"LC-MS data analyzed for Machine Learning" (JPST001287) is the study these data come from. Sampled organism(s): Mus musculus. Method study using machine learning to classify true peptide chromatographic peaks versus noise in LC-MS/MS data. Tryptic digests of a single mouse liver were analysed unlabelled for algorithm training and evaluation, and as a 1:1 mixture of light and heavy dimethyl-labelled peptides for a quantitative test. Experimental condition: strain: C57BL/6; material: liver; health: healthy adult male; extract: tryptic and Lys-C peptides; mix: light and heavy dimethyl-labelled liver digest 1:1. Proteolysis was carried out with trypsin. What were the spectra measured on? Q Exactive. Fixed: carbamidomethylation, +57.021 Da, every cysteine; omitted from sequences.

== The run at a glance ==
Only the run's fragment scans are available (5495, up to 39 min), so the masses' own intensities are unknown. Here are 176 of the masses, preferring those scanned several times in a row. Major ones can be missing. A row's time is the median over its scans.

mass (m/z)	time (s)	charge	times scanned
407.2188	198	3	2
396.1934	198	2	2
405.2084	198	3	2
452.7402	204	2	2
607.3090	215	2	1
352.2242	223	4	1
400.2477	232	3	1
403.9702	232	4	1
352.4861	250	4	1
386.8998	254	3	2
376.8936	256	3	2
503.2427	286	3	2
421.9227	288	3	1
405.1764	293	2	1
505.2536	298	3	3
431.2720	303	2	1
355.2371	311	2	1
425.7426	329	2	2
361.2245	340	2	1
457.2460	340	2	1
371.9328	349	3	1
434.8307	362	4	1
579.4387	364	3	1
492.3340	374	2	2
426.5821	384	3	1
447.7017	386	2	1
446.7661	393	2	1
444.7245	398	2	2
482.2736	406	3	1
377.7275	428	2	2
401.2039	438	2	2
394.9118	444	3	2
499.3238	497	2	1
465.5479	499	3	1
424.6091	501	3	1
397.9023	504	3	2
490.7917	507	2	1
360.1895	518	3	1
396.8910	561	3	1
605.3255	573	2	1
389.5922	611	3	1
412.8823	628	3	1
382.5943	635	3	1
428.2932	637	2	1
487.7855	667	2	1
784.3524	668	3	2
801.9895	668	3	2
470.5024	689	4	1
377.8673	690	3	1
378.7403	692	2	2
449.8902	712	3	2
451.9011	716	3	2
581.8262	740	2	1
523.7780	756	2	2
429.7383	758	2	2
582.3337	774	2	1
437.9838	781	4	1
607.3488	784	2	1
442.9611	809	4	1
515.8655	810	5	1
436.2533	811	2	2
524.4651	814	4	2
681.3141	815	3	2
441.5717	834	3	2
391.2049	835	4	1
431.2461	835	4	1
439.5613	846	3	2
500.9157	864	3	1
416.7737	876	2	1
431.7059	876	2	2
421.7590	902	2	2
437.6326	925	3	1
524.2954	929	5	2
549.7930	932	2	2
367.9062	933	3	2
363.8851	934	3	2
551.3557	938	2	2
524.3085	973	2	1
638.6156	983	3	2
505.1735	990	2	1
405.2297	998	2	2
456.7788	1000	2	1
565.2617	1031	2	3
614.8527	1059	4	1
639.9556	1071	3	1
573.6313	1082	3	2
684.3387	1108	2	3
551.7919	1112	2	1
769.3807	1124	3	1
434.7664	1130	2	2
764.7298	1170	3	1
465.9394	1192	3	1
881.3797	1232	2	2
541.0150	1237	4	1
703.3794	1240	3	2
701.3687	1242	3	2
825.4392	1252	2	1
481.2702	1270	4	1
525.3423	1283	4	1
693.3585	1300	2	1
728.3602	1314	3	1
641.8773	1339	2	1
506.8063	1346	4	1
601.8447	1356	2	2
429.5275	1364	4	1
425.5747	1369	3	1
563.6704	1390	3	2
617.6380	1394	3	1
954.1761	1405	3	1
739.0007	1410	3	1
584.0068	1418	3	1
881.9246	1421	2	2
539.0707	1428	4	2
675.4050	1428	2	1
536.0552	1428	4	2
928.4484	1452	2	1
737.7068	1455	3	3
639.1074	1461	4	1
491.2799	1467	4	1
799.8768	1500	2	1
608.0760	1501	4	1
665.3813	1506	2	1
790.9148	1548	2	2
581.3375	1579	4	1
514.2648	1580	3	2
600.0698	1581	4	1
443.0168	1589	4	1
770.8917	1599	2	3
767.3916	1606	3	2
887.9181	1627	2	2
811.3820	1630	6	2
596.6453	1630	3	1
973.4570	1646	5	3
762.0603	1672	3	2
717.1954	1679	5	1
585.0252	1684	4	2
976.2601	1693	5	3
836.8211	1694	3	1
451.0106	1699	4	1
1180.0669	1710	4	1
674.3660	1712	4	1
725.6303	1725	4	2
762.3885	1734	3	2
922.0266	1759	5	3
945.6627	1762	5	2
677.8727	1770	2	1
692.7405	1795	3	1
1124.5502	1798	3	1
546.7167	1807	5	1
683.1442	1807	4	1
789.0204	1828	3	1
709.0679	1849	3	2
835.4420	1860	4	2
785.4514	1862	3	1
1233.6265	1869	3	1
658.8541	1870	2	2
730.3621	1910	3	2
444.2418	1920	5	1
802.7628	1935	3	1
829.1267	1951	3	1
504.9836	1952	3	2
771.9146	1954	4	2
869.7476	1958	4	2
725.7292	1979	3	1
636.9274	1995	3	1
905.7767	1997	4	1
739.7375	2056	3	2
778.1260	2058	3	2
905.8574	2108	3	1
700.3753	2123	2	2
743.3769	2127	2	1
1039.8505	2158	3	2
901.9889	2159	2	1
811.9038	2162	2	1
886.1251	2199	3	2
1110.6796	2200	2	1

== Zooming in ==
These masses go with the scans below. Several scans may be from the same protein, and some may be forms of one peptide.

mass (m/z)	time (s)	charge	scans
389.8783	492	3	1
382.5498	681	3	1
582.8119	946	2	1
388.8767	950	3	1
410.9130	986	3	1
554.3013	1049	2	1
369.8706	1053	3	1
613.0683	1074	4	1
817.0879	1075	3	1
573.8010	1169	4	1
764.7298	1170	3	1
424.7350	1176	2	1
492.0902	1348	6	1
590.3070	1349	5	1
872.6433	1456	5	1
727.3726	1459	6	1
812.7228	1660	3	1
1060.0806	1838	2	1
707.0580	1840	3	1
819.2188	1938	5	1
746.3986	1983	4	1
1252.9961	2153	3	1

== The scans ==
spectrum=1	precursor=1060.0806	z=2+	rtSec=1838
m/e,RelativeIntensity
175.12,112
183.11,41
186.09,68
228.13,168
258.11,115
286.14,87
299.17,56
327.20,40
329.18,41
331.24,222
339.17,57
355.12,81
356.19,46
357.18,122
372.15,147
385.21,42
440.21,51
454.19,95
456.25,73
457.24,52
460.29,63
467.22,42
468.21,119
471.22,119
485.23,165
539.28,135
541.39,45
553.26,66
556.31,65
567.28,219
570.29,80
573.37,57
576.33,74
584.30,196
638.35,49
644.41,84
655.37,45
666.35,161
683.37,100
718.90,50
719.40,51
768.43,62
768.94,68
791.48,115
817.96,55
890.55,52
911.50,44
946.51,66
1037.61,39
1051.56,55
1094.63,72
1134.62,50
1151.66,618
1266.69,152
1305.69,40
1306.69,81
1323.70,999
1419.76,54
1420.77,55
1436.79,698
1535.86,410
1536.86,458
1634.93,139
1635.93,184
Fragment ions: y1 +R at 175.12, y2 +K[+28.0313] at 331.24, y3 +E at 460.29, y4 +L at 573.37, y5 +A at 644.41, y6 +F at 791.48, y7 +V at 890.55, y8 +F at 1037.61, y9 +G at 1094.63, y10 +G at 1151.66, y10(2+) at 576.33, y11 +D at 1266.69, y12 +G at 1323.70, y13 +I at 1436.79, y13(2+) at 718.90, y14 +V at 1535.86, y14(2+) at 768.43, y15 +V at 1634.93, y15(2+) at 817.96, y18(2+) +AGE at 946.51, b2 +LN at 228.13, b3 +A at 299.17, b4 +G at 356.19, b5 +E at 485.23, b6 +V at 584.30, b7 +V at 683.37, y10-NH3 at 1134.62, y12-H2O at 1305.69, y12-NH3 at 1306.69, y13-NH3 at 1419.76, b4-NH3 at 339.17, b5-H2O at 467.22, b5-NH3 at 468.21, b6-NH3 at 567.28, b7-NH3 at 666.35, a6 at 556.31, a7 at 655.37, precursor-NH3(2+) at 1051.56, int NA at 186.09, int AGE at 258.11, int GEV at 286.14, int AGEV at 357.18, int NAGE at 372.15, int GEVV at 385.21, y13(2+) 13C at 719.40, y13-NH3 13C at 1420.77, y14 13C at 1536.86, y15 13C at 1635.93
First choice: LNAGEVVIGDGGFVFALEK[+28.0313]R (confidence 90%)
From: Betaine--homocysteine S-methyltransferase 1 (Bhmt, O35490)

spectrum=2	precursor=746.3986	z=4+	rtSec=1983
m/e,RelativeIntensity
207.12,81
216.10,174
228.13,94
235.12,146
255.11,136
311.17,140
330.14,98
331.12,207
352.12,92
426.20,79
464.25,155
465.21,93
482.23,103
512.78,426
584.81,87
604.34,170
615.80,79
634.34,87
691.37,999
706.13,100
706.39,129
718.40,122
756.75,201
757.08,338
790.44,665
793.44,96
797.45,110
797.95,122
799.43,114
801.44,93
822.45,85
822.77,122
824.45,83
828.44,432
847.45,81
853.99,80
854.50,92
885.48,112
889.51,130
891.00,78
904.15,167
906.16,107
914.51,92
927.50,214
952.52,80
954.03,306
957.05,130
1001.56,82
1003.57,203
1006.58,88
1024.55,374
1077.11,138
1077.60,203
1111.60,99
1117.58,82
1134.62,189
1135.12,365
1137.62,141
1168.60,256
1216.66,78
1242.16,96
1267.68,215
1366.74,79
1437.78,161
Fragment ions: y6 at 604.34, y7 +S at 691.37, y8 +V at 790.44, y9 +H at 927.50, y9(2+) at 464.25, y10 +P at 1024.55, y10(2+) at 512.78, y12 +GS at 1168.60, y12(2+) at 584.81, y13 +V at 1267.68, y13(2+) at 634.34, y14 +V at 1366.74, y15 +A at 1437.78, y16(2+) +K[+28.0313] at 797.45, y17(2+) +L at 853.99, y18(2+) +A at 889.51, y19(2+) +E at 954.03, y20(2+) +V at 1003.57, y21(2+) +F at 1077.11, y21(3+) at 718.40, y22(2+) +D at 1134.62, y22(3+) at 756.75, y23(3+) +Q at 799.43, y24(2+) +S at 1242.16, y24(3+) at 828.44, y27(3+) +GGL at 904.15, b4 at 330.14, b3-H2O at 255.11, b6-H2O at 482.23, int PH-CO at 207.12, int SQ at 216.10, int GGL at 228.13, int PH at 235.12, int SQD at 331.12, y22(3+) 13C at 757.08, y16(2+) 13C at 797.95, y17(2+) 13C at 854.50, y21(2+) 13C at 1077.60, y22(2+) 13C at 1135.12
First choice: GSQGGLSQDFVEALK[+28.0313]AVVGSPHVSTASAVR (confidence 90%)
From: Probable D-lactate dehydrogenase, mitochondrial (Ldhd, Q7TNG8)

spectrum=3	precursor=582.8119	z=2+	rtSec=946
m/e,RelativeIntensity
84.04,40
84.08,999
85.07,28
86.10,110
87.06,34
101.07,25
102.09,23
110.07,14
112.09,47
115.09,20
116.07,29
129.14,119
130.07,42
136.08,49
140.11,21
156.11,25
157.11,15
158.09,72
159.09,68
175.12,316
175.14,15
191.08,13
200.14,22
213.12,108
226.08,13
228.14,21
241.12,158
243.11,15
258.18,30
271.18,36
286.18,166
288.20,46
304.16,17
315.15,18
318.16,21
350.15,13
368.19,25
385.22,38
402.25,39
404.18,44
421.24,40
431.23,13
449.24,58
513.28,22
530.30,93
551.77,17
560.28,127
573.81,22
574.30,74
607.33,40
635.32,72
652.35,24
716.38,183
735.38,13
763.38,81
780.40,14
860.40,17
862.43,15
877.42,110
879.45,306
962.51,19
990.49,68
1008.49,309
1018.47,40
Fragment ions: y1 +R at 175.12, y2 +L at 288.20, y3 +N at 402.25, y4 +Q at 530.30, y5 +W at 716.38, y6 +Y at 879.45, y7 +E at 1008.49, b2 +[+28.0313]-KE at 286.18, b3 +Y at 449.24, b4 +W at 635.32, b4(2+) at 318.16, b5 +Q at 763.38, b6 +N at 877.42, y1-H2O at 157.11, y1-NH3 at 158.09, y2-NH3 at 271.18, y3-NH3 at 385.22, y4-NH3 at 513.28, y6-NH3 at 862.43, b3-H2O at 431.23, b6-NH3 at 860.40, a1 at 129.14, a2 at 258.18, a3 at 421.24, a4 at 607.33, a5 at 735.38, precursor-H2O(2+) at 573.81, precursor-NH3(2+) at 574.30, int NL-CO at 200.14, int NL at 228.14, int QN at 243.11, int WQ at 315.15, int YW at 350.15, immonium E-H2O at 84.04, immonium K-NH3 at 84.08, immonium L/I at 86.10, immonium N at 87.06, immonium Q at 101.07, immonium R-NH3 at 112.09, immonium Y at 136.08, immonium W at 159.09
First choice: [+28.0313]-KEYWQNLR (confidence 75%) or K[+28.0313]EYWQNLR (confidence 10%)
The site of the modification is ambiguous.
From: Betaine--homocysteine S-methyltransferase 1 (Bhmt, O35490)

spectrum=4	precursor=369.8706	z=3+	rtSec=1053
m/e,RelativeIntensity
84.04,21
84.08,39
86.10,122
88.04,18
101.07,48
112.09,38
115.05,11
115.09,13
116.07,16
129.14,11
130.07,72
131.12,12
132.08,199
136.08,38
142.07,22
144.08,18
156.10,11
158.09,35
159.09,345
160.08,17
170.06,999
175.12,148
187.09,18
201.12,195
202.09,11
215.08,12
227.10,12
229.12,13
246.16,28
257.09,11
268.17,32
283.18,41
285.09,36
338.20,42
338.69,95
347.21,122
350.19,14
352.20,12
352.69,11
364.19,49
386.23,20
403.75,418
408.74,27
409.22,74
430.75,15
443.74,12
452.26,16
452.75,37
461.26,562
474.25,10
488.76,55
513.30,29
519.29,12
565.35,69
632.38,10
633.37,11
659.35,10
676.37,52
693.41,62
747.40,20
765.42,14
Fragment ions: y1 +R at 175.12, y2 +A at 246.16, y3 +Y at 409.22, y4 +K[+28.0313] at 565.35, y4(2+) at 283.18, y5 +Q at 693.41, y5(2+) at 347.21, y6(2+) +I at 403.75, y7(2+) +D at 461.26, b5(2+) at 350.19, y1-NH3 at 158.09, y5-NH3 at 676.37, y5-NH3(2+) at 338.69, y7-H2O(2+) at 452.26, y7-NH3(2+) at 452.75, precursor-NH3(3+) at 364.19, int DI-CO at 201.12, int DI at 229.12, int DIQK[+28.0313] at 513.30, int QK[+28.0313]YA at 519.29, immonium Q-NH3 at 84.04, immonium L/I at 86.10, immonium D at 88.04, immonium Q at 101.07, immonium R-NH3 at 112.09, immonium Y at 136.08, immonium W at 159.09
First choice: WDIQK[+28.0313]YAR (confidence 90%)
From: Betaine--homocysteine S-methyltransferase 1 (Bhmt, O35490) (or a close relative)

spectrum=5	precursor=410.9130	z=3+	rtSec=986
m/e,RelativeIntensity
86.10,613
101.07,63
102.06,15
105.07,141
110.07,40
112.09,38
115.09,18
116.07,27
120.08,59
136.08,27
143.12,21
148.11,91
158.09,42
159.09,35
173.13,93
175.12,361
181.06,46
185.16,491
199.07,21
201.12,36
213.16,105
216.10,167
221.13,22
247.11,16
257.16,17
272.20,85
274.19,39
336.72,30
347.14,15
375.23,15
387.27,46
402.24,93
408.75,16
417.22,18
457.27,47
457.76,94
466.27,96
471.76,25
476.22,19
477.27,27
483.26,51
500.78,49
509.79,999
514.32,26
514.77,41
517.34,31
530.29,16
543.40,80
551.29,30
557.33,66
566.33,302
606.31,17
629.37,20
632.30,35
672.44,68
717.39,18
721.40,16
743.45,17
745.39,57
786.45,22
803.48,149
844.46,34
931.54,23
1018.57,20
Fragment ions: y1 +R at 175.12, y2 +V at 274.19, y3 +I at 387.27, y4 +K[+28.0313] at 543.40, y4(2+) at 272.20, y5 +E at 672.44, y5(2+) at 336.72, y6 +M at 803.48, y6(2+) at 402.24, y7 +Q at 931.54, y7(2+) at 466.27, y8 +S at 1018.57, y8(2+) at 509.79, y9(2+) +L at 566.33, b2 +VL at 213.16, b7 at 844.46, y1-NH3 at 158.09, y2-NH3 at 257.16, y6-NH3 at 786.45, y7-H2O(2+) at 457.27, y7-NH3(2+) at 457.76, y8-H2O(2+) at 500.78, y9-H2O(2+) at 557.33, a2 at 185.16, int LS-CO at 173.13, int LS at 201.12, int SQ at 216.10, int SQM at 347.14, int MEK[+28.0313] at 417.22, immonium L/I at 86.10, immonium Q at 101.07, immonium E at 102.06, immonium R-NH3 at 112.09
First choice: VLSQMEK[+28.0313]IVR (confidence 90%)
From: Aspartate aminotransferase, cytoplasmic (Got1, P05201)

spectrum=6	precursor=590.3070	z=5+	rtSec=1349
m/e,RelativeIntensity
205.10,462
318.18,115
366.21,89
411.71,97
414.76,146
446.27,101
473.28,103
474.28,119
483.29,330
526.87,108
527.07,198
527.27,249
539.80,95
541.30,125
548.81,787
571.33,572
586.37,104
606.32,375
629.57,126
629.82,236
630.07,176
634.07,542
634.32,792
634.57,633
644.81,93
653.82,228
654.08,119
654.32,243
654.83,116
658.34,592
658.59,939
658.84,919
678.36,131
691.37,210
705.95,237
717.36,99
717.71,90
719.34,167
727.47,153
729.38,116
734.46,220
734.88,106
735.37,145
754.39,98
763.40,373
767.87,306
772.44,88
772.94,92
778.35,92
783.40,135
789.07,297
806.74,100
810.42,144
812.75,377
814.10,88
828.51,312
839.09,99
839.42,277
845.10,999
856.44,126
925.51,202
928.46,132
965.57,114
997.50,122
Fragment ions: y3 +WIR at 474.28, y4 +P at 571.33, y6 +TK[+28.0313] at 828.51, y6(2+) at 414.76, y7 +H at 965.57, y7(2+) at 483.29, y8(2+) +M at 548.81, y8(3+) at 366.21, y9(2+) +D at 606.32, y11(2+) +GL at 691.37, y13(2+) +GS at 763.40, y14(2+) +W at 856.44, y16(2+) +GS at 928.46, y20(3+) at 789.07, y21(3+) +A at 812.75, y22(3+) +P at 845.10, y23(5+) +P at 526.87, b2 +GF at 205.10, b3 +L at 318.18, y8-H2O(2+) at 539.80, y13-H2O(2+) at 754.39, int PASEK[+28.0313] at 541.30, int PASEK[+28.0313]H at 678.36, y23(5+) 13C at 527.07, y23(5+) 13C2 at 527.27
First choice: GFLPPASEK[+28.0313]HGSWGSGLDMHTK[+28.0313]PWIR (confidence 80%) or something else (confidence 20%)
From: Betaine--homocysteine S-methyltransferase 1 (Bhmt, O35490), if the peptide is right

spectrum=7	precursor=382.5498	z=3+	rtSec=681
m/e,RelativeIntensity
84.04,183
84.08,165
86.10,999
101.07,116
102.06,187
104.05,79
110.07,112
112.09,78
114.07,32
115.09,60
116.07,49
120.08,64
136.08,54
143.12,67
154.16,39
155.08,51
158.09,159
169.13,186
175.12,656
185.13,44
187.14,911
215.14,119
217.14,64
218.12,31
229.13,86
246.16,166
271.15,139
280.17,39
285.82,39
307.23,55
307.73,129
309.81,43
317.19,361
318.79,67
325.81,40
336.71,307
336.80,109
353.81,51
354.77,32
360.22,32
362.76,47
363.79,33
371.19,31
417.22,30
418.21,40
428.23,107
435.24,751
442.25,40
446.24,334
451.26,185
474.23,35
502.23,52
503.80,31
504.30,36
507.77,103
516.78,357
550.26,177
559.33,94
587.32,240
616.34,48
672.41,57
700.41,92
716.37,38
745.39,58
Fragment ions: y1 +R at 175.12, y2 +A at 246.16, y3 +A at 317.19, y4 +E at 446.24, y5(2+) +L at 280.17, y6 +G at 616.34, y7 +E at 745.39, y8(2+) +K[+28.0313] at 451.26, y9(2+) +M at 516.78, b5 at 587.32, b6 +L at 700.41, y1-NH3 at 158.09, y2-NH3 at 229.13, y4-H2O at 428.23, y8-H2O(2+) at 442.25, y9-H2O(2+) at 507.77, a2 at 217.14, a5 at 559.33, a6 at 672.41, int GLEA at 371.19, immonium E-H2O at 84.04, immonium L/I at 86.10, immonium E at 102.06, immonium M at 104.05, immonium R-NH3 at 112.09
First choice: LMK[+28.0313]EGLEAAR (confidence 90%)
From: Betaine--homocysteine S-methyltransferase 1 (Bhmt, O35490)

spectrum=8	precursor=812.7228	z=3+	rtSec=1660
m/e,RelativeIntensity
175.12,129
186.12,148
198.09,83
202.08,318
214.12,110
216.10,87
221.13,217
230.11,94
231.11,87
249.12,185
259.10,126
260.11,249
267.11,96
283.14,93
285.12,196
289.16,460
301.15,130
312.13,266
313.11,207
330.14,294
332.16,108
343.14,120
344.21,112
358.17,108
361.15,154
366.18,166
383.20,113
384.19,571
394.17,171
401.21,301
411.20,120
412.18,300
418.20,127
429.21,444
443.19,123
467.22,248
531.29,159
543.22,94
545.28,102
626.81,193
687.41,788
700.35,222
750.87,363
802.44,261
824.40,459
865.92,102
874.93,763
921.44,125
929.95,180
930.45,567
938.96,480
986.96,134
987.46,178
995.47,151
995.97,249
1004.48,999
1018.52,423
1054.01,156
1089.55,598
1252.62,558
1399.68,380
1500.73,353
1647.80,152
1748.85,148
Fragment ions: y1 +R at 175.12, y2 +N at 289.16, y3 +E at 418.20, y4 +L at 531.29, y5 +K[+28.0313] at 687.41, y5(2+) at 344.21, y6 +D at 802.44, y8 +SE at 1018.52, y9 +A at 1089.55, y9(2+) at 545.28, y10 +Y at 1252.62, y10(2+) at 626.81, y11 +F at 1399.68, y11(2+) at 700.35, y12 +T at 1500.73, y12(2+) at 750.87, y13 +F at 1647.80, y13(2+) at 824.40, y14 +T at 1748.85, y14(2+) at 874.93, y15(2+) +Q at 938.96, y16(2+) +M at 1004.48, y17(2+) +V at 1054.01, b3 +AGS at 216.10, b4 +N at 330.14, b5 +V at 429.21, y14-H2O(2+) at 865.92, y15-H2O(2+) at 929.95, y15-NH3(2+) at 930.45, y16-H2O(2+) at 995.47, y16-NH3(2+) at 995.97, b3-H2O at 198.09, b4-H2O at 312.13, b4-NH3 at 313.11, b5-H2O at 411.20, b5-NH3 at 412.18, b6-NH3 at 543.22, a5 at 401.21, int NV-CO at 186.12, int SN at 202.08, int NV at 214.12, int TF-CO at 221.13, int QT at 230.11, int TF-H2O at 231.11, int TF at 249.12, int GSN at 259.10, int MQ at 260.11, int SNV-H2O at 283.14, int SNV at 301.15, int MQT-H2O at 343.14, int GSNV at 358.17, int MQT at 361.15
First choice: AGSNVMQTFTFYASEDK[+28.0313]LENR (confidence 90%)
From: Betaine--homocysteine S-methyltransferase 1 (Bhmt, O35490)

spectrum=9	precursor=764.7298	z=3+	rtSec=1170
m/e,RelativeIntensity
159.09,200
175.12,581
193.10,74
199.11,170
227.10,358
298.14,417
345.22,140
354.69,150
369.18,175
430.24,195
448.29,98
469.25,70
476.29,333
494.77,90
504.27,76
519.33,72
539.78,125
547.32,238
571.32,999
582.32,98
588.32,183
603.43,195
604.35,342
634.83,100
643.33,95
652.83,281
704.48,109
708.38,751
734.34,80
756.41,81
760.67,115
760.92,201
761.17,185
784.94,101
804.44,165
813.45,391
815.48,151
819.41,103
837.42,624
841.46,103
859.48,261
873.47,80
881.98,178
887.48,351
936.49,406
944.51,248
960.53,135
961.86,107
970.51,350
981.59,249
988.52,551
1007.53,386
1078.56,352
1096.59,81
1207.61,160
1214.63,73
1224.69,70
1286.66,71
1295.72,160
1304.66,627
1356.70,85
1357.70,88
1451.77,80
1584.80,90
Fragment ions: y1 +R at 175.12, y3 +AV at 345.22, y5 +PE at 571.32, y6 +H at 708.38, y6(2+) at 354.69, y7 +E at 837.42, y8 +V at 936.49, y9 +A at 1007.53, y9(2+) at 504.27, y10 +A at 1078.56, y10(2+) at 539.78, y11 +E at 1207.61, y12 +P at 1304.66, y12(2+) at 652.83, b4 at 476.29, b5 +A at 547.32, b6 +G at 604.35, b8 +PW at 887.48, b9 +T at 988.52, b9(2+) at 494.77, b11 +PE at 1214.63, b12(2+) +A at 643.33, b13 +A at 1356.70, b15 +VE at 1584.80, y7-H2O at 819.41, y12-H2O at 1286.66, b9-H2O at 970.51, a2 at 193.10, a4 at 448.29, a5 at 519.33, a9 at 960.53, int TP at 199.11, int PE at 227.10, int PEA at 298.14, int PEAA at 369.18, immonium W at 159.09, b13 13C at 1357.70
First choice: GYVK[+28.0313]AGPWTPEAAVEHPEAVR (confidence 85%) or something else (confidence 15%)
From: Betaine--homocysteine S-methyltransferase 1 (Bhmt, O35490)

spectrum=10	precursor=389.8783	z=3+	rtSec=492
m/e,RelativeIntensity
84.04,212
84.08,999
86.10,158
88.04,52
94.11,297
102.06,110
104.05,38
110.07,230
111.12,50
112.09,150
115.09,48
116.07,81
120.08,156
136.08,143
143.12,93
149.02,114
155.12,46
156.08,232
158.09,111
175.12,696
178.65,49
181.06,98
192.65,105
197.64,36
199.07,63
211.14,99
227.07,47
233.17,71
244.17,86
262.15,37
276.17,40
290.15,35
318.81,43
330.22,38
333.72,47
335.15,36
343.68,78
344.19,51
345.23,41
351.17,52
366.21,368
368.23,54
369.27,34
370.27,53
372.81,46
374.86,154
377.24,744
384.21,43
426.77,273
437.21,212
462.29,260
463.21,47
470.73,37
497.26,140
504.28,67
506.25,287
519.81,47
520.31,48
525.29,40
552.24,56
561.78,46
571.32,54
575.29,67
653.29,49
Fragment ions: y1 +R at 175.12, y2 +D at 290.15, y3 +F at 437.21, y4 +D at 552.24, y5 +T at 653.29, y7(2+) +K[+28.0313]M at 470.73, y8(2+) +A at 506.25, b3(2+) +[+28.0313]-KAK[+28.0313] at 192.65, b6(2+) +MTD at 366.21, b8(2+) +FD at 497.26, y1-NH3 at 158.09, b2-NH3 at 211.14, precursor-NH3(3+) at 384.21, immonium K-NH3 at 84.08, immonium D at 88.04, immonium M at 104.05, immonium R-NH3 at 112.09, immonium F at 120.08
First choice: [+28.0313]-KAK[+28.0313]MTDFDR (confidence 45%) or K[+28.0313]AK[+28.0313]MTDFDR (confidence 45%)
The site of the modification is ambiguous.
From: Large ribosomal subunit protein eL14 (Rpl14, Q9CR57)

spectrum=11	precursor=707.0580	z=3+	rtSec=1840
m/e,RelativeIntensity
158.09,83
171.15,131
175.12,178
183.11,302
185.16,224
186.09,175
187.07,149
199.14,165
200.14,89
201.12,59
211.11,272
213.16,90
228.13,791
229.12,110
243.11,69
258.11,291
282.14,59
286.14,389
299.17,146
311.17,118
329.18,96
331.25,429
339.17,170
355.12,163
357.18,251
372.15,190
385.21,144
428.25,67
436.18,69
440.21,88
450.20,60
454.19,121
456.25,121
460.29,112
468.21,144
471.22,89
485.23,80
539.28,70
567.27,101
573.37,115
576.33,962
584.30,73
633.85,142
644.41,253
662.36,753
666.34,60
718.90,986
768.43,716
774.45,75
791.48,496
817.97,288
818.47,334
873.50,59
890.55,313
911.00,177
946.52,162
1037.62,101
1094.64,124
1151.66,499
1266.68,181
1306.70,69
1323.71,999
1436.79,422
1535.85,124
Same neutral mass as scan 1, at another charge and at about the same time. Recurring here: scan 1's y11, y12, y13, y13(2+), y14, y14(2+), y15(2+) and y18(2+).
Fragment ions: y1 +R at 175.12, y2 +K[+28.0313] at 331.25, y3 +E at 460.29, y4 +L at 573.37, y5 +A at 644.41, y6 +F at 791.48, y7 +V at 890.55, y8 +F at 1037.62, y9 +G at 1094.64, y10 +G at 1151.66, y10(2+) at 576.33, y11 +D at 1266.68, y11(2+) at 633.85, y12 +G at 1323.71, y12(2+) at 662.36, y13 +I at 1436.79, y13(2+) at 718.90, y14 +V at 1535.85, y14(2+) at 768.43, y15(2+) +V at 817.97, y17(2+) +GE at 911.00, y18(2+) +A at 946.52, b2 +LN at 228.13, b3 +A at 299.17, b5 +GE at 485.23, b6 +V at 584.30, y1-NH3 at 158.09, y6-NH3 at 774.45, b2-NH3 at 211.11, b3-NH3 at 282.14, b4-NH3 at 339.17, b5-NH3 at 468.21, b6-NH3 at 567.27, b7-NH3 at 666.34, a2 at 200.14, int VV-CO at 171.15, int VI-CO at 185.16, int NA at 186.09, int GE at 187.07, int VV at 199.14, int EV-CO at 201.12, int VI at 213.16, int EV at 229.12, int NAG at 243.11, int AGE at 258.11, int GEV at 286.14, int AGEV at 357.18, int NAGE at 372.15, int GEVV at 385.21, y15(2+) 13C at 818.47
First choice: LNAGEVVIGDGGFVFALEK[+28.0313]R (confidence 90%)
From: Betaine--homocysteine S-methyltransferase 1 (Bhmt, O35490)

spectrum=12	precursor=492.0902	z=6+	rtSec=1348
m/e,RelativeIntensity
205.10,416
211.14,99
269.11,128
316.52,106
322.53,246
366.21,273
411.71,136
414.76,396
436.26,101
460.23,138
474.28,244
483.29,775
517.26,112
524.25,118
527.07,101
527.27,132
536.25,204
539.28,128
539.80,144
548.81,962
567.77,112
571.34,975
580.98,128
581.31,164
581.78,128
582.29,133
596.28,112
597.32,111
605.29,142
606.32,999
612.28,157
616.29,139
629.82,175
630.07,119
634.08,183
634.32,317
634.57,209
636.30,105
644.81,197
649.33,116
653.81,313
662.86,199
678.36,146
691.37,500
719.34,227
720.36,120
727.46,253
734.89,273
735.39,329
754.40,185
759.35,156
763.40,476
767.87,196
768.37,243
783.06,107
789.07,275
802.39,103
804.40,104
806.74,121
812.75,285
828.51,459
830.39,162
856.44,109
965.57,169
Fragment ions: y3 +WIR at 474.28, y4 +P at 571.34, y5 +K[+28.0313] at 727.46, y6 +T at 828.51, y6(2+) at 414.76, y7 +H at 965.57, y7(2+) at 483.29, y7(3+) at 322.53, y8(2+) +M at 548.81, y8(3+) at 366.21, y9(2+) +D at 606.32, y10(2+) +L at 662.86, y11(2+) +G at 691.37, y12(2+) +S at 734.89, y13(2+) +G at 763.40, y14(2+) +W at 856.44, y20(3+) at 789.07, y21(3+) +A at 812.75, b2 +GF at 205.10, y8-H2O(2+) at 539.80, y9-H2O(2+) at 597.32, y13-H2O(2+) at 754.40, int LP at 211.14, int MH at 269.11, int PASEK[+28.0313]H at 678.36, y12(2+) 13C at 735.39
First choice: GFLPPASEK[+28.0313]HGSWGSGLDMHTK[+28.0313]PWIR (confidence 75%) or something else (confidence 25%)
From: Betaine--homocysteine S-methyltransferase 1 (Bhmt, O35490), if the peptide is right

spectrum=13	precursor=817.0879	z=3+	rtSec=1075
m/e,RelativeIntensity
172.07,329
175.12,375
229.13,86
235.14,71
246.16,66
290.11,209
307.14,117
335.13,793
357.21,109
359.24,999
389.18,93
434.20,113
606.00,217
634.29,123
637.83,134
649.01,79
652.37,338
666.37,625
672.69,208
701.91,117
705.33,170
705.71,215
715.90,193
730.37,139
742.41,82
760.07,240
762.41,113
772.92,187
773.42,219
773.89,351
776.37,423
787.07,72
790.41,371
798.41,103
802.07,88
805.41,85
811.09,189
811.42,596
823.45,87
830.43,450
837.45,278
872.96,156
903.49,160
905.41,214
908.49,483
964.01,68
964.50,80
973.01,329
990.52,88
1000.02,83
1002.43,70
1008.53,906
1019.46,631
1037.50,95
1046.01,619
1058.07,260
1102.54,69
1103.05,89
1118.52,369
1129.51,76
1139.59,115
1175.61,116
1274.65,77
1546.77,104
Fragment ions: y1 +R at 175.12, y2 +A at 246.16, y3 +I at 359.24, y6 +ACD at 705.33, y7 +A at 776.37, y8 +E at 905.41, y9 +N at 1019.46, y10 +V at 1118.52, y11 +K[+28.0313] at 1274.65, y11(2+) at 637.83, y13(2+) +GQ at 730.37, y14 +S at 1546.77, y14(2+) at 773.89, y15(2+) +I at 830.43, y17(2+) +EK[+28.0313] at 973.01, y18(2+) +A at 1008.53, y19(2+) +V at 1058.07, y19(3+) at 705.71, y20(2+) +Y at 1139.59, y20(3+) at 760.07, b2 +GN at 172.07, b3 +Y at 335.13, b4 +V at 434.20, b7 +AEK[+28.0313] at 790.41, b8 +I at 903.49, b9 +S at 990.52, b11 +GQ at 1175.61, b12(2+) +K[+28.0313] at 666.37, b13(2+) +V at 715.90, b14(2+) +N at 772.92, b15(2+) +E at 837.45, b16(2+) +A at 872.96, b17(2+) +A at 908.49, b19(2+) +CD at 1046.01, y2-NH3 at 229.13, y9-NH3 at 1002.43, y17-H2O(2+) at 964.01, y17-NH3(2+) at 964.50, y18-NH3(2+) at 1000.02, b19-NH3(2+) at 1037.50, a3 at 307.14, a7 at 762.41, precursor-H2O(3+) at 811.09, precursor-NH3(3+) at 811.42, int AEK[+28.0313] at 357.21, b14(2+) 13C at 773.42
First choice: GNYVAEK[+28.0313]ISGQK[+28.0313]VNEAACDIAR (confidence 90%)
From: Betaine--homocysteine S-methyltransferase 1 (Bhmt, O35490)

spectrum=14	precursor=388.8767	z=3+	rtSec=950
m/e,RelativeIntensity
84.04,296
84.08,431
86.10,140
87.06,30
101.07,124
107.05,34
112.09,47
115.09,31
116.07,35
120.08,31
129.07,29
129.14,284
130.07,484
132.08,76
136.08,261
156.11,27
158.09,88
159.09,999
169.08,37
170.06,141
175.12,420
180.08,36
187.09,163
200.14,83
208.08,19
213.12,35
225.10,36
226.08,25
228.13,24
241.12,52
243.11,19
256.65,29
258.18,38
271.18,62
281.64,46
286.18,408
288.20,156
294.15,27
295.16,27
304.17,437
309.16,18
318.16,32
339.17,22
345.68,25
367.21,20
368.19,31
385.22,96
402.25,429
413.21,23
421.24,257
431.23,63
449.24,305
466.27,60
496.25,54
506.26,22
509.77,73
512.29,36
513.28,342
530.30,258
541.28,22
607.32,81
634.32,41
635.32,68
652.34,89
Fragment ions: y1 +R at 175.12, y2 +L at 288.20, y3 +N at 402.25, y4 +Q at 530.30, b2 +K[+28.0313]E at 286.18, b3 +Y at 449.24, b4 +W at 635.32, b4(2+) at 318.16, y1-NH3 at 158.09, y2-NH3 at 271.18, y3-NH3 at 385.22, y4-H2O at 512.29, y4-NH3 at 513.28, b3-H2O at 431.23, b4-H2O(2+) at 309.16, a1 at 129.14, a2 at 258.18, a3 at 421.24, a4 at 607.32, int NL-CO at 200.14, int NL at 228.13, int QN at 243.11, immonium E-H2O at 84.04, immonium L/I at 86.10, immonium N at 87.06, immonium Q at 101.07, immonium R-NH3 at 112.09, immonium Y at 136.08, immonium W at 159.09
First choice: K[+28.0313]EYWQNLR (confidence 85%) or something else (confidence 15%)
From: Betaine--homocysteine S-methyltransferase 1 (Bhmt, O35490)

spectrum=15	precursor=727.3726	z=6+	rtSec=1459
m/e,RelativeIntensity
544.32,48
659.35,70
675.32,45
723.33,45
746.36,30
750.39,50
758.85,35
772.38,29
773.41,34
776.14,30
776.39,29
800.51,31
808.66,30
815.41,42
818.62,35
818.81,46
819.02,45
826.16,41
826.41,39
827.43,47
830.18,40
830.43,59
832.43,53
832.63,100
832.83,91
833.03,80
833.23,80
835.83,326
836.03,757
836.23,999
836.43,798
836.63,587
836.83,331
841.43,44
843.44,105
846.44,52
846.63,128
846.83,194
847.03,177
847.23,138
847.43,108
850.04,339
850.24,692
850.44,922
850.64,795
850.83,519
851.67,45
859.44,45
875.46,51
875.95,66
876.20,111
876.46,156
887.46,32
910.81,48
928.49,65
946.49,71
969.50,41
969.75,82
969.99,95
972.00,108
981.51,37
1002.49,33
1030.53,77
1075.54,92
Fragment ions: y4 at 544.32, y7 +TTE at 875.46, y8 +A at 946.49, y9 +E at 1075.54, y18(2+) at 1030.53, y24(3+) at 910.81, y26(3+) +PD at 981.51, b8 at 859.44, y8-H2O at 928.49, b8-H2O at 841.43
First choice: IASGRPYNPSMSRPDAWGVTK[+28.0313]GAAELMQQK[+28.0313]EATTEQQLR (confidence 30%) or something else (confidence 70%)
From: Betaine--homocysteine S-methyltransferase 1 (Bhmt, O35490), if the peptide is right

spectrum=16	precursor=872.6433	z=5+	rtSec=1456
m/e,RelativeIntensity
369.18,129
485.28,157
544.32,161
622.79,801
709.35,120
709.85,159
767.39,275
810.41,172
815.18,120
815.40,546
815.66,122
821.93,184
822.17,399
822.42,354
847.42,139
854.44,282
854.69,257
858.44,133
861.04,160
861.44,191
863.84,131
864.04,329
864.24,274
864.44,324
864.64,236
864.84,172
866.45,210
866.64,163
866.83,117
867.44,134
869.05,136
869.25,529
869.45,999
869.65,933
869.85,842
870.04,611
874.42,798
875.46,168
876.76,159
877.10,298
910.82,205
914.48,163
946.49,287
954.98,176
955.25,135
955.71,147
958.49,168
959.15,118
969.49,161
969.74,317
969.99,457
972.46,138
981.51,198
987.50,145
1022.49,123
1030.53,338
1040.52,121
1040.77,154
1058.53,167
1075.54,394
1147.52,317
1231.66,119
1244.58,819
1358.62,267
Fragment ions: y4 at 544.32, y7 +TTE at 875.46, y8 +A at 946.49, y9 +E at 1075.54, y10 +K[+28.0313] at 1231.66, y14(2+) at 866.45, y18(2+) at 1030.53, y24(3+) at 910.82, y26(3+) +PD at 981.51, b5 at 485.28, b13(2+) at 709.35, b15(2+) +PD at 815.40, b18(2+) +AWG at 972.46, b21(3+) +VTK[+28.0313] at 767.39, b25(3+) at 876.76, b26(3+) +L at 914.48, y7-NH3 at 858.44, y9-NH3 at 1058.53, b12-NH3 at 1244.58, b12-NH3(2+) at 622.79, precursor-H2O(5+) at 869.05, precursor-NH3(5+) at 869.25, b13(2+) 13C at 709.85, precursor-NH3(5+) 13C at 869.45, precursor-NH3(5+) 13C2 at 869.65, precursor-NH3(5+) 13C3 at 869.85, b25(3+) 13C at 877.10
First choice: IASGRPYNPSMSRPDAWGVTK[+28.0313]GAAELMQQK[+28.0313]EATTEQQLR (confidence 35%) or something else (confidence 65%)
From: Betaine--homocysteine S-methyltransferase 1 (Bhmt, O35490), if the peptide is right

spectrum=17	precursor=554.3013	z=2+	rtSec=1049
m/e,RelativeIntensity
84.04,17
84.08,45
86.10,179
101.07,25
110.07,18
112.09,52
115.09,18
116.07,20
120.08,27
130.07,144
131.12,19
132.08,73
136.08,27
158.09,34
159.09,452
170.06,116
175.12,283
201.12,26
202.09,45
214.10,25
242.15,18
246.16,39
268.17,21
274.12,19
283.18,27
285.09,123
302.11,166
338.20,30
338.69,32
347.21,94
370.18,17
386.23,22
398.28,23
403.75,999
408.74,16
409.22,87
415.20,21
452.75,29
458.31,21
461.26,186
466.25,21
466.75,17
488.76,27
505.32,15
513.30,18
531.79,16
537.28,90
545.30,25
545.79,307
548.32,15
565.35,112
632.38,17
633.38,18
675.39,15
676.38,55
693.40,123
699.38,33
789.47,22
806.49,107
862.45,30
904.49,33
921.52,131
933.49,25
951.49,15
Same neutral mass as scan 4, at another charge and at about the same time. Shared peaks include that scan's y2, y3, y4, y4(2+), y5, y5(2+), y6(2+) and y7(2+).
Fragment ions: y1 +R at 175.12, y2 +A at 246.16, y3 +Y at 409.22, y4 +K[+28.0313] at 565.35, y4(2+) at 283.18, y5 +Q at 693.40, y5(2+) at 347.21, y6 +I at 806.49, y6(2+) at 403.75, y7 +D at 921.52, y7(2+) at 461.26, b2 +WD at 302.11, b3 +I at 415.20, b5 +QK[+28.0313] at 699.38, b6 +Y at 862.45, b7 +A at 933.49, y1-NH3 at 158.09, y4-NH3 at 548.32, y5-NH3 at 676.38, y5-NH3(2+) at 338.69, y6-NH3 at 789.47, y7-NH3 at 904.49, y7-NH3(2+) at 452.75, a2 at 274.12, precursor-H2O(2+) at 545.30, precursor-NH3(2+) at 545.79, int IQ at 242.15, int IQK[+28.0313] at 398.28, int DIQK[+28.0313] at 513.30, immonium Q-NH3 at 84.04, immonium L/I at 86.10, immonium Q at 101.07, immonium R-NH3 at 112.09, immonium Y at 136.08, immonium W at 159.09
First choice: WDIQK[+28.0313]YAR (confidence 90%)
From: Betaine--homocysteine S-methyltransferase 1 (Bhmt, O35490) (or a close relative)

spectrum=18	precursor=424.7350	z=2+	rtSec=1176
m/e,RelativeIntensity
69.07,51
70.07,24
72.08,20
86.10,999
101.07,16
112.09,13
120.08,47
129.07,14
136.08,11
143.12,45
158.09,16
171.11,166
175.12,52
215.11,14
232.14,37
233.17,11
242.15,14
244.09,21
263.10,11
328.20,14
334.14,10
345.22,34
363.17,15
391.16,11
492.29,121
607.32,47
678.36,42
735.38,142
Fragment ions: y1 +R at 175.12, y2 +G at 232.14, y3 +L at 345.22, y4 +F at 492.29, y5 +D at 607.32, y6 +A at 678.36, y7 +G at 735.38, b2 +IG at 171.11, b3 +A at 242.15, y1-NH3 at 158.09, y2-NH3 at 215.11, y3-NH3 at 328.20, a2 at 143.12, int GA-CO at 101.07, int GA at 129.07, int GAD at 244.09, int DF at 263.10, int ADF at 334.14, int GADF at 391.16, immonium L/I at 86.10, immonium R-NH3 at 112.09, immonium F at 120.08
First choice: IGADFLGR (confidence 99%)
From: Aspartate aminotransferase, cytoplasmic (Got1, P05201)

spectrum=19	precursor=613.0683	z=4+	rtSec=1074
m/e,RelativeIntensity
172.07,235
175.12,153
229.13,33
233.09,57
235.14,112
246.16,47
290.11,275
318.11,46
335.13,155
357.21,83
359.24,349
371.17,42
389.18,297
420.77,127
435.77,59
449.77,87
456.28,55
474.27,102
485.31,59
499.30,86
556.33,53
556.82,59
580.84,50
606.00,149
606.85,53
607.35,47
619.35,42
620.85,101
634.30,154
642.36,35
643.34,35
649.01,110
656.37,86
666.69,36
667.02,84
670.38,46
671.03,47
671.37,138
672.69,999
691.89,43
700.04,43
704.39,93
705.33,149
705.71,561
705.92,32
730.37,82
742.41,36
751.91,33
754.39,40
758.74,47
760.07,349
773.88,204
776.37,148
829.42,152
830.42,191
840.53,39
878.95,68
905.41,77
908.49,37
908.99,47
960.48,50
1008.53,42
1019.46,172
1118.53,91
The same neutral mass as scan 13, in a different charge state and at about the same time. Recurring here: that scan's y9, y10, y13(2+), y14(2+), y15(2+), y18(2+), y19(3+) and y20(3+).
Fragment ions: y1 +R at 175.12, y2 +A at 246.16, y3 +I at 359.24, y4 +D at 474.27, y5 +C at 634.30, y6 +A at 705.33, y7 +A at 776.37, y8 +E at 905.41, y9 +N at 1019.46, y10 +V at 1118.53, y13(2+) +GQK[+28.0313] at 730.37, y14(2+) +S at 773.88, y15(2+) +I at 830.42, y17(3+) +EK[+28.0313] at 649.01, y18(2+) +A at 1008.53, y18(3+) at 672.69, y19(3+) +V at 705.71, y20(3+) +Y at 760.07, b2 +GN at 172.07, b3 +Y at 335.13, b17(3+) at 606.00, y2-NH3 at 229.13, b3-NH3 at 318.11, int AEK[+28.0313] at 357.21, int VAEK[+28.0313] at 456.28
First choice: GNYVAEK[+28.0313]ISGQK[+28.0313]VNEAACDIAR (confidence 90%)
From: Betaine--homocysteine S-methyltransferase 1 (Bhmt, O35490)

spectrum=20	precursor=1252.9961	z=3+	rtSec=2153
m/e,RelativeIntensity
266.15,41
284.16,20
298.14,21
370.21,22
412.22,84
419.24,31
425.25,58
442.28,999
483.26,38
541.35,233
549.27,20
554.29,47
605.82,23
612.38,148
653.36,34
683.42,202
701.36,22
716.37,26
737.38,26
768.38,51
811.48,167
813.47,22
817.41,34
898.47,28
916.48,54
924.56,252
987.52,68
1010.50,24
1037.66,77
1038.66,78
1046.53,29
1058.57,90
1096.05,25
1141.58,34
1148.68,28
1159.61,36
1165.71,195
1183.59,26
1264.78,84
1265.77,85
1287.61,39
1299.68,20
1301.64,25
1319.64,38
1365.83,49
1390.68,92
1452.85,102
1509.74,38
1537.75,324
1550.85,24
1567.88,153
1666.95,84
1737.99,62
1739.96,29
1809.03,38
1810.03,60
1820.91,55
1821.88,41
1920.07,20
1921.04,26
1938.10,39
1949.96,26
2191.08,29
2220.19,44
Fragment ions: y4 at 442.28, y5 +V at 541.35, y6 +A at 612.38, y7 +A at 683.42, y8 +Q at 811.48, y9 +L at 924.56, y11 +QI at 1165.71, y12 +V at 1264.78, y13 +T at 1365.83, y14 +S at 1452.85, y15 +D at 1567.88, y16 +V at 1666.95, y17 +A at 1737.99, y18 +A at 1809.03, y25(2+) at 1299.68, b4 at 419.24, b7 +PEA at 716.37, b8 +T at 817.41, b9 +V at 916.48, b10 +A at 987.52, b11 +A at 1058.57, b12 +T at 1159.61, b13 +C at 1319.64, b14 +A at 1390.68, b15 +F at 1537.75, b18 +PSV at 1820.91, b20(2+) +QA at 1010.50, y4-NH3 at 425.25, y11-NH3 at 1148.68, y15-NH3 at 1550.85, y19-NH3 at 1920.07, b9-H2O at 898.47, b13-H2O at 1301.64, int PAP at 266.15, int PSV at 284.16, int APE at 298.14, int VQAA at 370.21, int PSVQ at 412.22, int PSVQA at 483.26, int PSVQAA at 554.29, y12 13C at 1265.77, y18 13C at 1810.03
First choice: LHPAPEATVAATCAFPSVQAAVDSTVQILQAAVPVAR (confidence 99%)
From: Probable D-lactate dehydrogenase, mitochondrial (Ldhd, Q7TNG8)

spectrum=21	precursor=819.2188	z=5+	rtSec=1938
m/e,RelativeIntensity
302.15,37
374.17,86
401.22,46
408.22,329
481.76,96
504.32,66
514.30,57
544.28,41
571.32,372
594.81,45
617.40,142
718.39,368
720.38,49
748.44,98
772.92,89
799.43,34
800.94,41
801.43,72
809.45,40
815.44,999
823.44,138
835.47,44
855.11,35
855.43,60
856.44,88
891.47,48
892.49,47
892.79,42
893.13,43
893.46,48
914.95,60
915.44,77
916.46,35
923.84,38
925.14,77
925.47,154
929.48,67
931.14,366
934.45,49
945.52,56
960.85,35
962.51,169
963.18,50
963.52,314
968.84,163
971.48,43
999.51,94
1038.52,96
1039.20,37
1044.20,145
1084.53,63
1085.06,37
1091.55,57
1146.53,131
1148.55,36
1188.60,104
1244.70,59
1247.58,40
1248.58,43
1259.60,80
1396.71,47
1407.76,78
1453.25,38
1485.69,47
Fragment ions: y3 +EPR at 401.22, y4 +L at 514.30, y5 +G at 571.32, y6 +F at 718.39, y7 +P at 815.44, y7(2+) at 408.22, y8 +F at 962.51, y8(2+) at 481.76, y9 +E at 1091.55, y10 +P at 1188.60, y10(2+) at 594.81, b4 at 504.32, b5 +L at 617.40, b6 +M at 748.44, b7 +S at 835.47, b11 at 1244.70, b12 +Y at 1407.76, b13(2+) +H at 772.92, b14(2+) +T at 823.44, b16(2+) +PD at 929.48, b22(3+) at 855.11, b23(3+) +I at 892.79, b24(3+) +D at 931.14, b25(3+) +L at 968.84, b27(3+) +PE at 1044.20, b8-H2O at 945.52, int PFG at 302.15, int PEF at 374.17, int PFGLE at 544.28
First choice: LK[+28.0313]AYLMSQPLAYHTPDCGK[+28.0313]QGFIDLPEFPFGLEPR (confidence 85%) or something else (confidence 15%)
From: Betaine--homocysteine S-methyltransferase 1 (Bhmt, O35490)

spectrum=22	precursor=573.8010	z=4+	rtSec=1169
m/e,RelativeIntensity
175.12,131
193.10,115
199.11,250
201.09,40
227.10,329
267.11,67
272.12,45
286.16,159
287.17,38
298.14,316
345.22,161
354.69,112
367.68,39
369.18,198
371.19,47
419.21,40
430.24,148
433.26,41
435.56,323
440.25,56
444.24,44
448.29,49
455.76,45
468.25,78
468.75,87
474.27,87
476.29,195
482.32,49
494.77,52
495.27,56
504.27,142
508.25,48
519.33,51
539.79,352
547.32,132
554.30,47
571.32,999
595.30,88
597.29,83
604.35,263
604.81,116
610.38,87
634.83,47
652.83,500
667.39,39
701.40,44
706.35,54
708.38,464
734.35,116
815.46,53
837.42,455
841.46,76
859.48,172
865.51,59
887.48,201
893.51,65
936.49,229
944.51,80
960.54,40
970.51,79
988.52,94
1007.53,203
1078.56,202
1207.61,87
Same neutral mass as scan 9, at another charge and at about the same time. Shared peaks include scan 9's y7, y8, y9, y9(2+), y10, y10(2+), y11 and y12(2+).
Fragment ions: y1 +R at 175.12, y3 +AV at 345.22, y4 +E at 474.27, y5 +P at 571.32, y5(2+) at 286.16, y6 +H at 708.38, y6(2+) at 354.69, y7 +E at 837.42, y7(2+) at 419.21, y8 +V at 936.49, y8(2+) at 468.75, y9 +A at 1007.53, y9(2+) at 504.27, y10 +A at 1078.56, y10(2+) at 539.79, y11 +E at 1207.61, y12(2+) +P at 652.83, y12(3+) at 435.56, b4 at 476.29, b5 +A at 547.32, b6 +G at 604.35, b7 +P at 701.40, b8 +W at 887.48, b8(2+) at 444.24, b9 +T at 988.52, b9(2+) at 494.77, y5-NH3 at 554.30, y9-H2O(2+) at 495.27, y11-H2O(2+) at 595.30, b9-H2O at 970.51, a2 at 193.10, a4 at 448.29, a5 at 519.33, a8 at 859.48, a9 at 960.54, int TP at 199.11, int EA at 201.09, int PE at 227.10, int EH at 267.11, int EAA at 272.12, int PEA at 298.14, int PEAA at 369.18, int EAAV at 371.19, int PEAAV at 468.25, int PEAAVE at 597.29
First choice: GYVK[+28.0313]AGPWTPEAAVEHPEAVR (confidence 85%) or something else (confidence 15%)
From: Betaine--homocysteine S-methyltransferase 1 (Bhmt, O35490)

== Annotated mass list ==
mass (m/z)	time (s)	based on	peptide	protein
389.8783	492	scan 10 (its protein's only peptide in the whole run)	[+28.0313]-KAK[+28.0313]MTDFDR (site uncertain)	Rpl14 (rests on one peptide)
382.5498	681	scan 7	LMK[+28.0313]EGLEAAR	Bhmt
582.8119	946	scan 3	[+28.0313]-KEYWQNLR (site uncertain)	Bhmt
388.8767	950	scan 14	K[+28.0313]EYWQNLR	Bhmt
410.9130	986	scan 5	VLSQMEK[+28.0313]IVR	Got1
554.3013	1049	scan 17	WDIQK[+28.0313]YAR	Bhmt (or a close relative)
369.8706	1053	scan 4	WDIQK[+28.0313]YAR	Bhmt (or a close relative)
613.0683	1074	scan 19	GNYVAEK[+28.0313]ISGQK[+28.0313]VNEAACDIAR	Bhmt
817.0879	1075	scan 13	GNYVAEK[+28.0313]ISGQK[+28.0313]VNEAACDIAR	Bhmt
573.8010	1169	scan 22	GYVK[+28.0313]AGPWTPEAAVEHPEAVR	Bhmt
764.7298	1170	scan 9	GYVK[+28.0313]AGPWTPEAAVEHPEAVR	Bhmt
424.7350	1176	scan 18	IGADFLGR	Got1
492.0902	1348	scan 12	GFLPPASEK[+28.0313]HGSWGSGLDMHTK[+28.0313]PWIR (uncertain)	Bhmt, if the peptide is right
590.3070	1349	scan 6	GFLPPASEK[+28.0313]HGSWGSGLDMHTK[+28.0313]PWIR (uncertain)	Bhmt, if the peptide is right
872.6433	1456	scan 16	IASGRPYNPSMSRPDAWGVTK[+28.0313]GAAELMQQK[+28.0313]EATTEQQLR (only a guess)	Bhmt, if the peptide is right
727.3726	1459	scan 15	IASGRPYNPSMSRPDAWGVTK[+28.0313]GAAELMQQK[+28.0313]EATTEQQLR (only a guess)	Bhmt, if the peptide is right
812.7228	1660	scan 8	AGSNVMQTFTFYASEDK[+28.0313]LENR	Bhmt
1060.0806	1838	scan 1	LNAGEVVIGDGGFVFALEK[+28.0313]R	Bhmt
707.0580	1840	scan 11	LNAGEVVIGDGGFVFALEK[+28.0313]R	Bhmt
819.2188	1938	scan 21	LK[+28.0313]AYLMSQPLAYHTPDCGK[+28.0313]QGFIDLPEFPFGLEPR	Bhmt
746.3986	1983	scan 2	GSQGGLSQDFVEALK[+28.0313]AVVGSPHVSTASAVR	Ldhd
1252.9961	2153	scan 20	LHPAPEATVAATCAFPSVQAAVDSTVQILQAAVPVAR	Ldhd

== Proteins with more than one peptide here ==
- Scans 1, 3, 4, 7, 8, 9, 11, 13, 14, 17, 19, 21 and 22: 8 peptides of Betaine--homocysteine S-methyltransferase 1 (Bhmt, O35490). These scans cover residues 17-57, 66-108, 230-274, 279-286 and 349-356 of its 407 residues. 1 of the peptides could also come from a close relative. Scans 6, 12, 15 and 16 may belong here too.
- Scans 2 and 20: 2 peptides of Probable D-lactate dehydrogenase, mitochondrial (Ldhd, Q7TNG8). These scans cover residues 22-51 and 239-275 of its 484 residues.
- Scans 5 and 18: 2 peptides of Aspartate aminotransferase, cytoplasmic (Got1, P05201). These scans cover residues 115-122 and 284-293 of its 413 residues.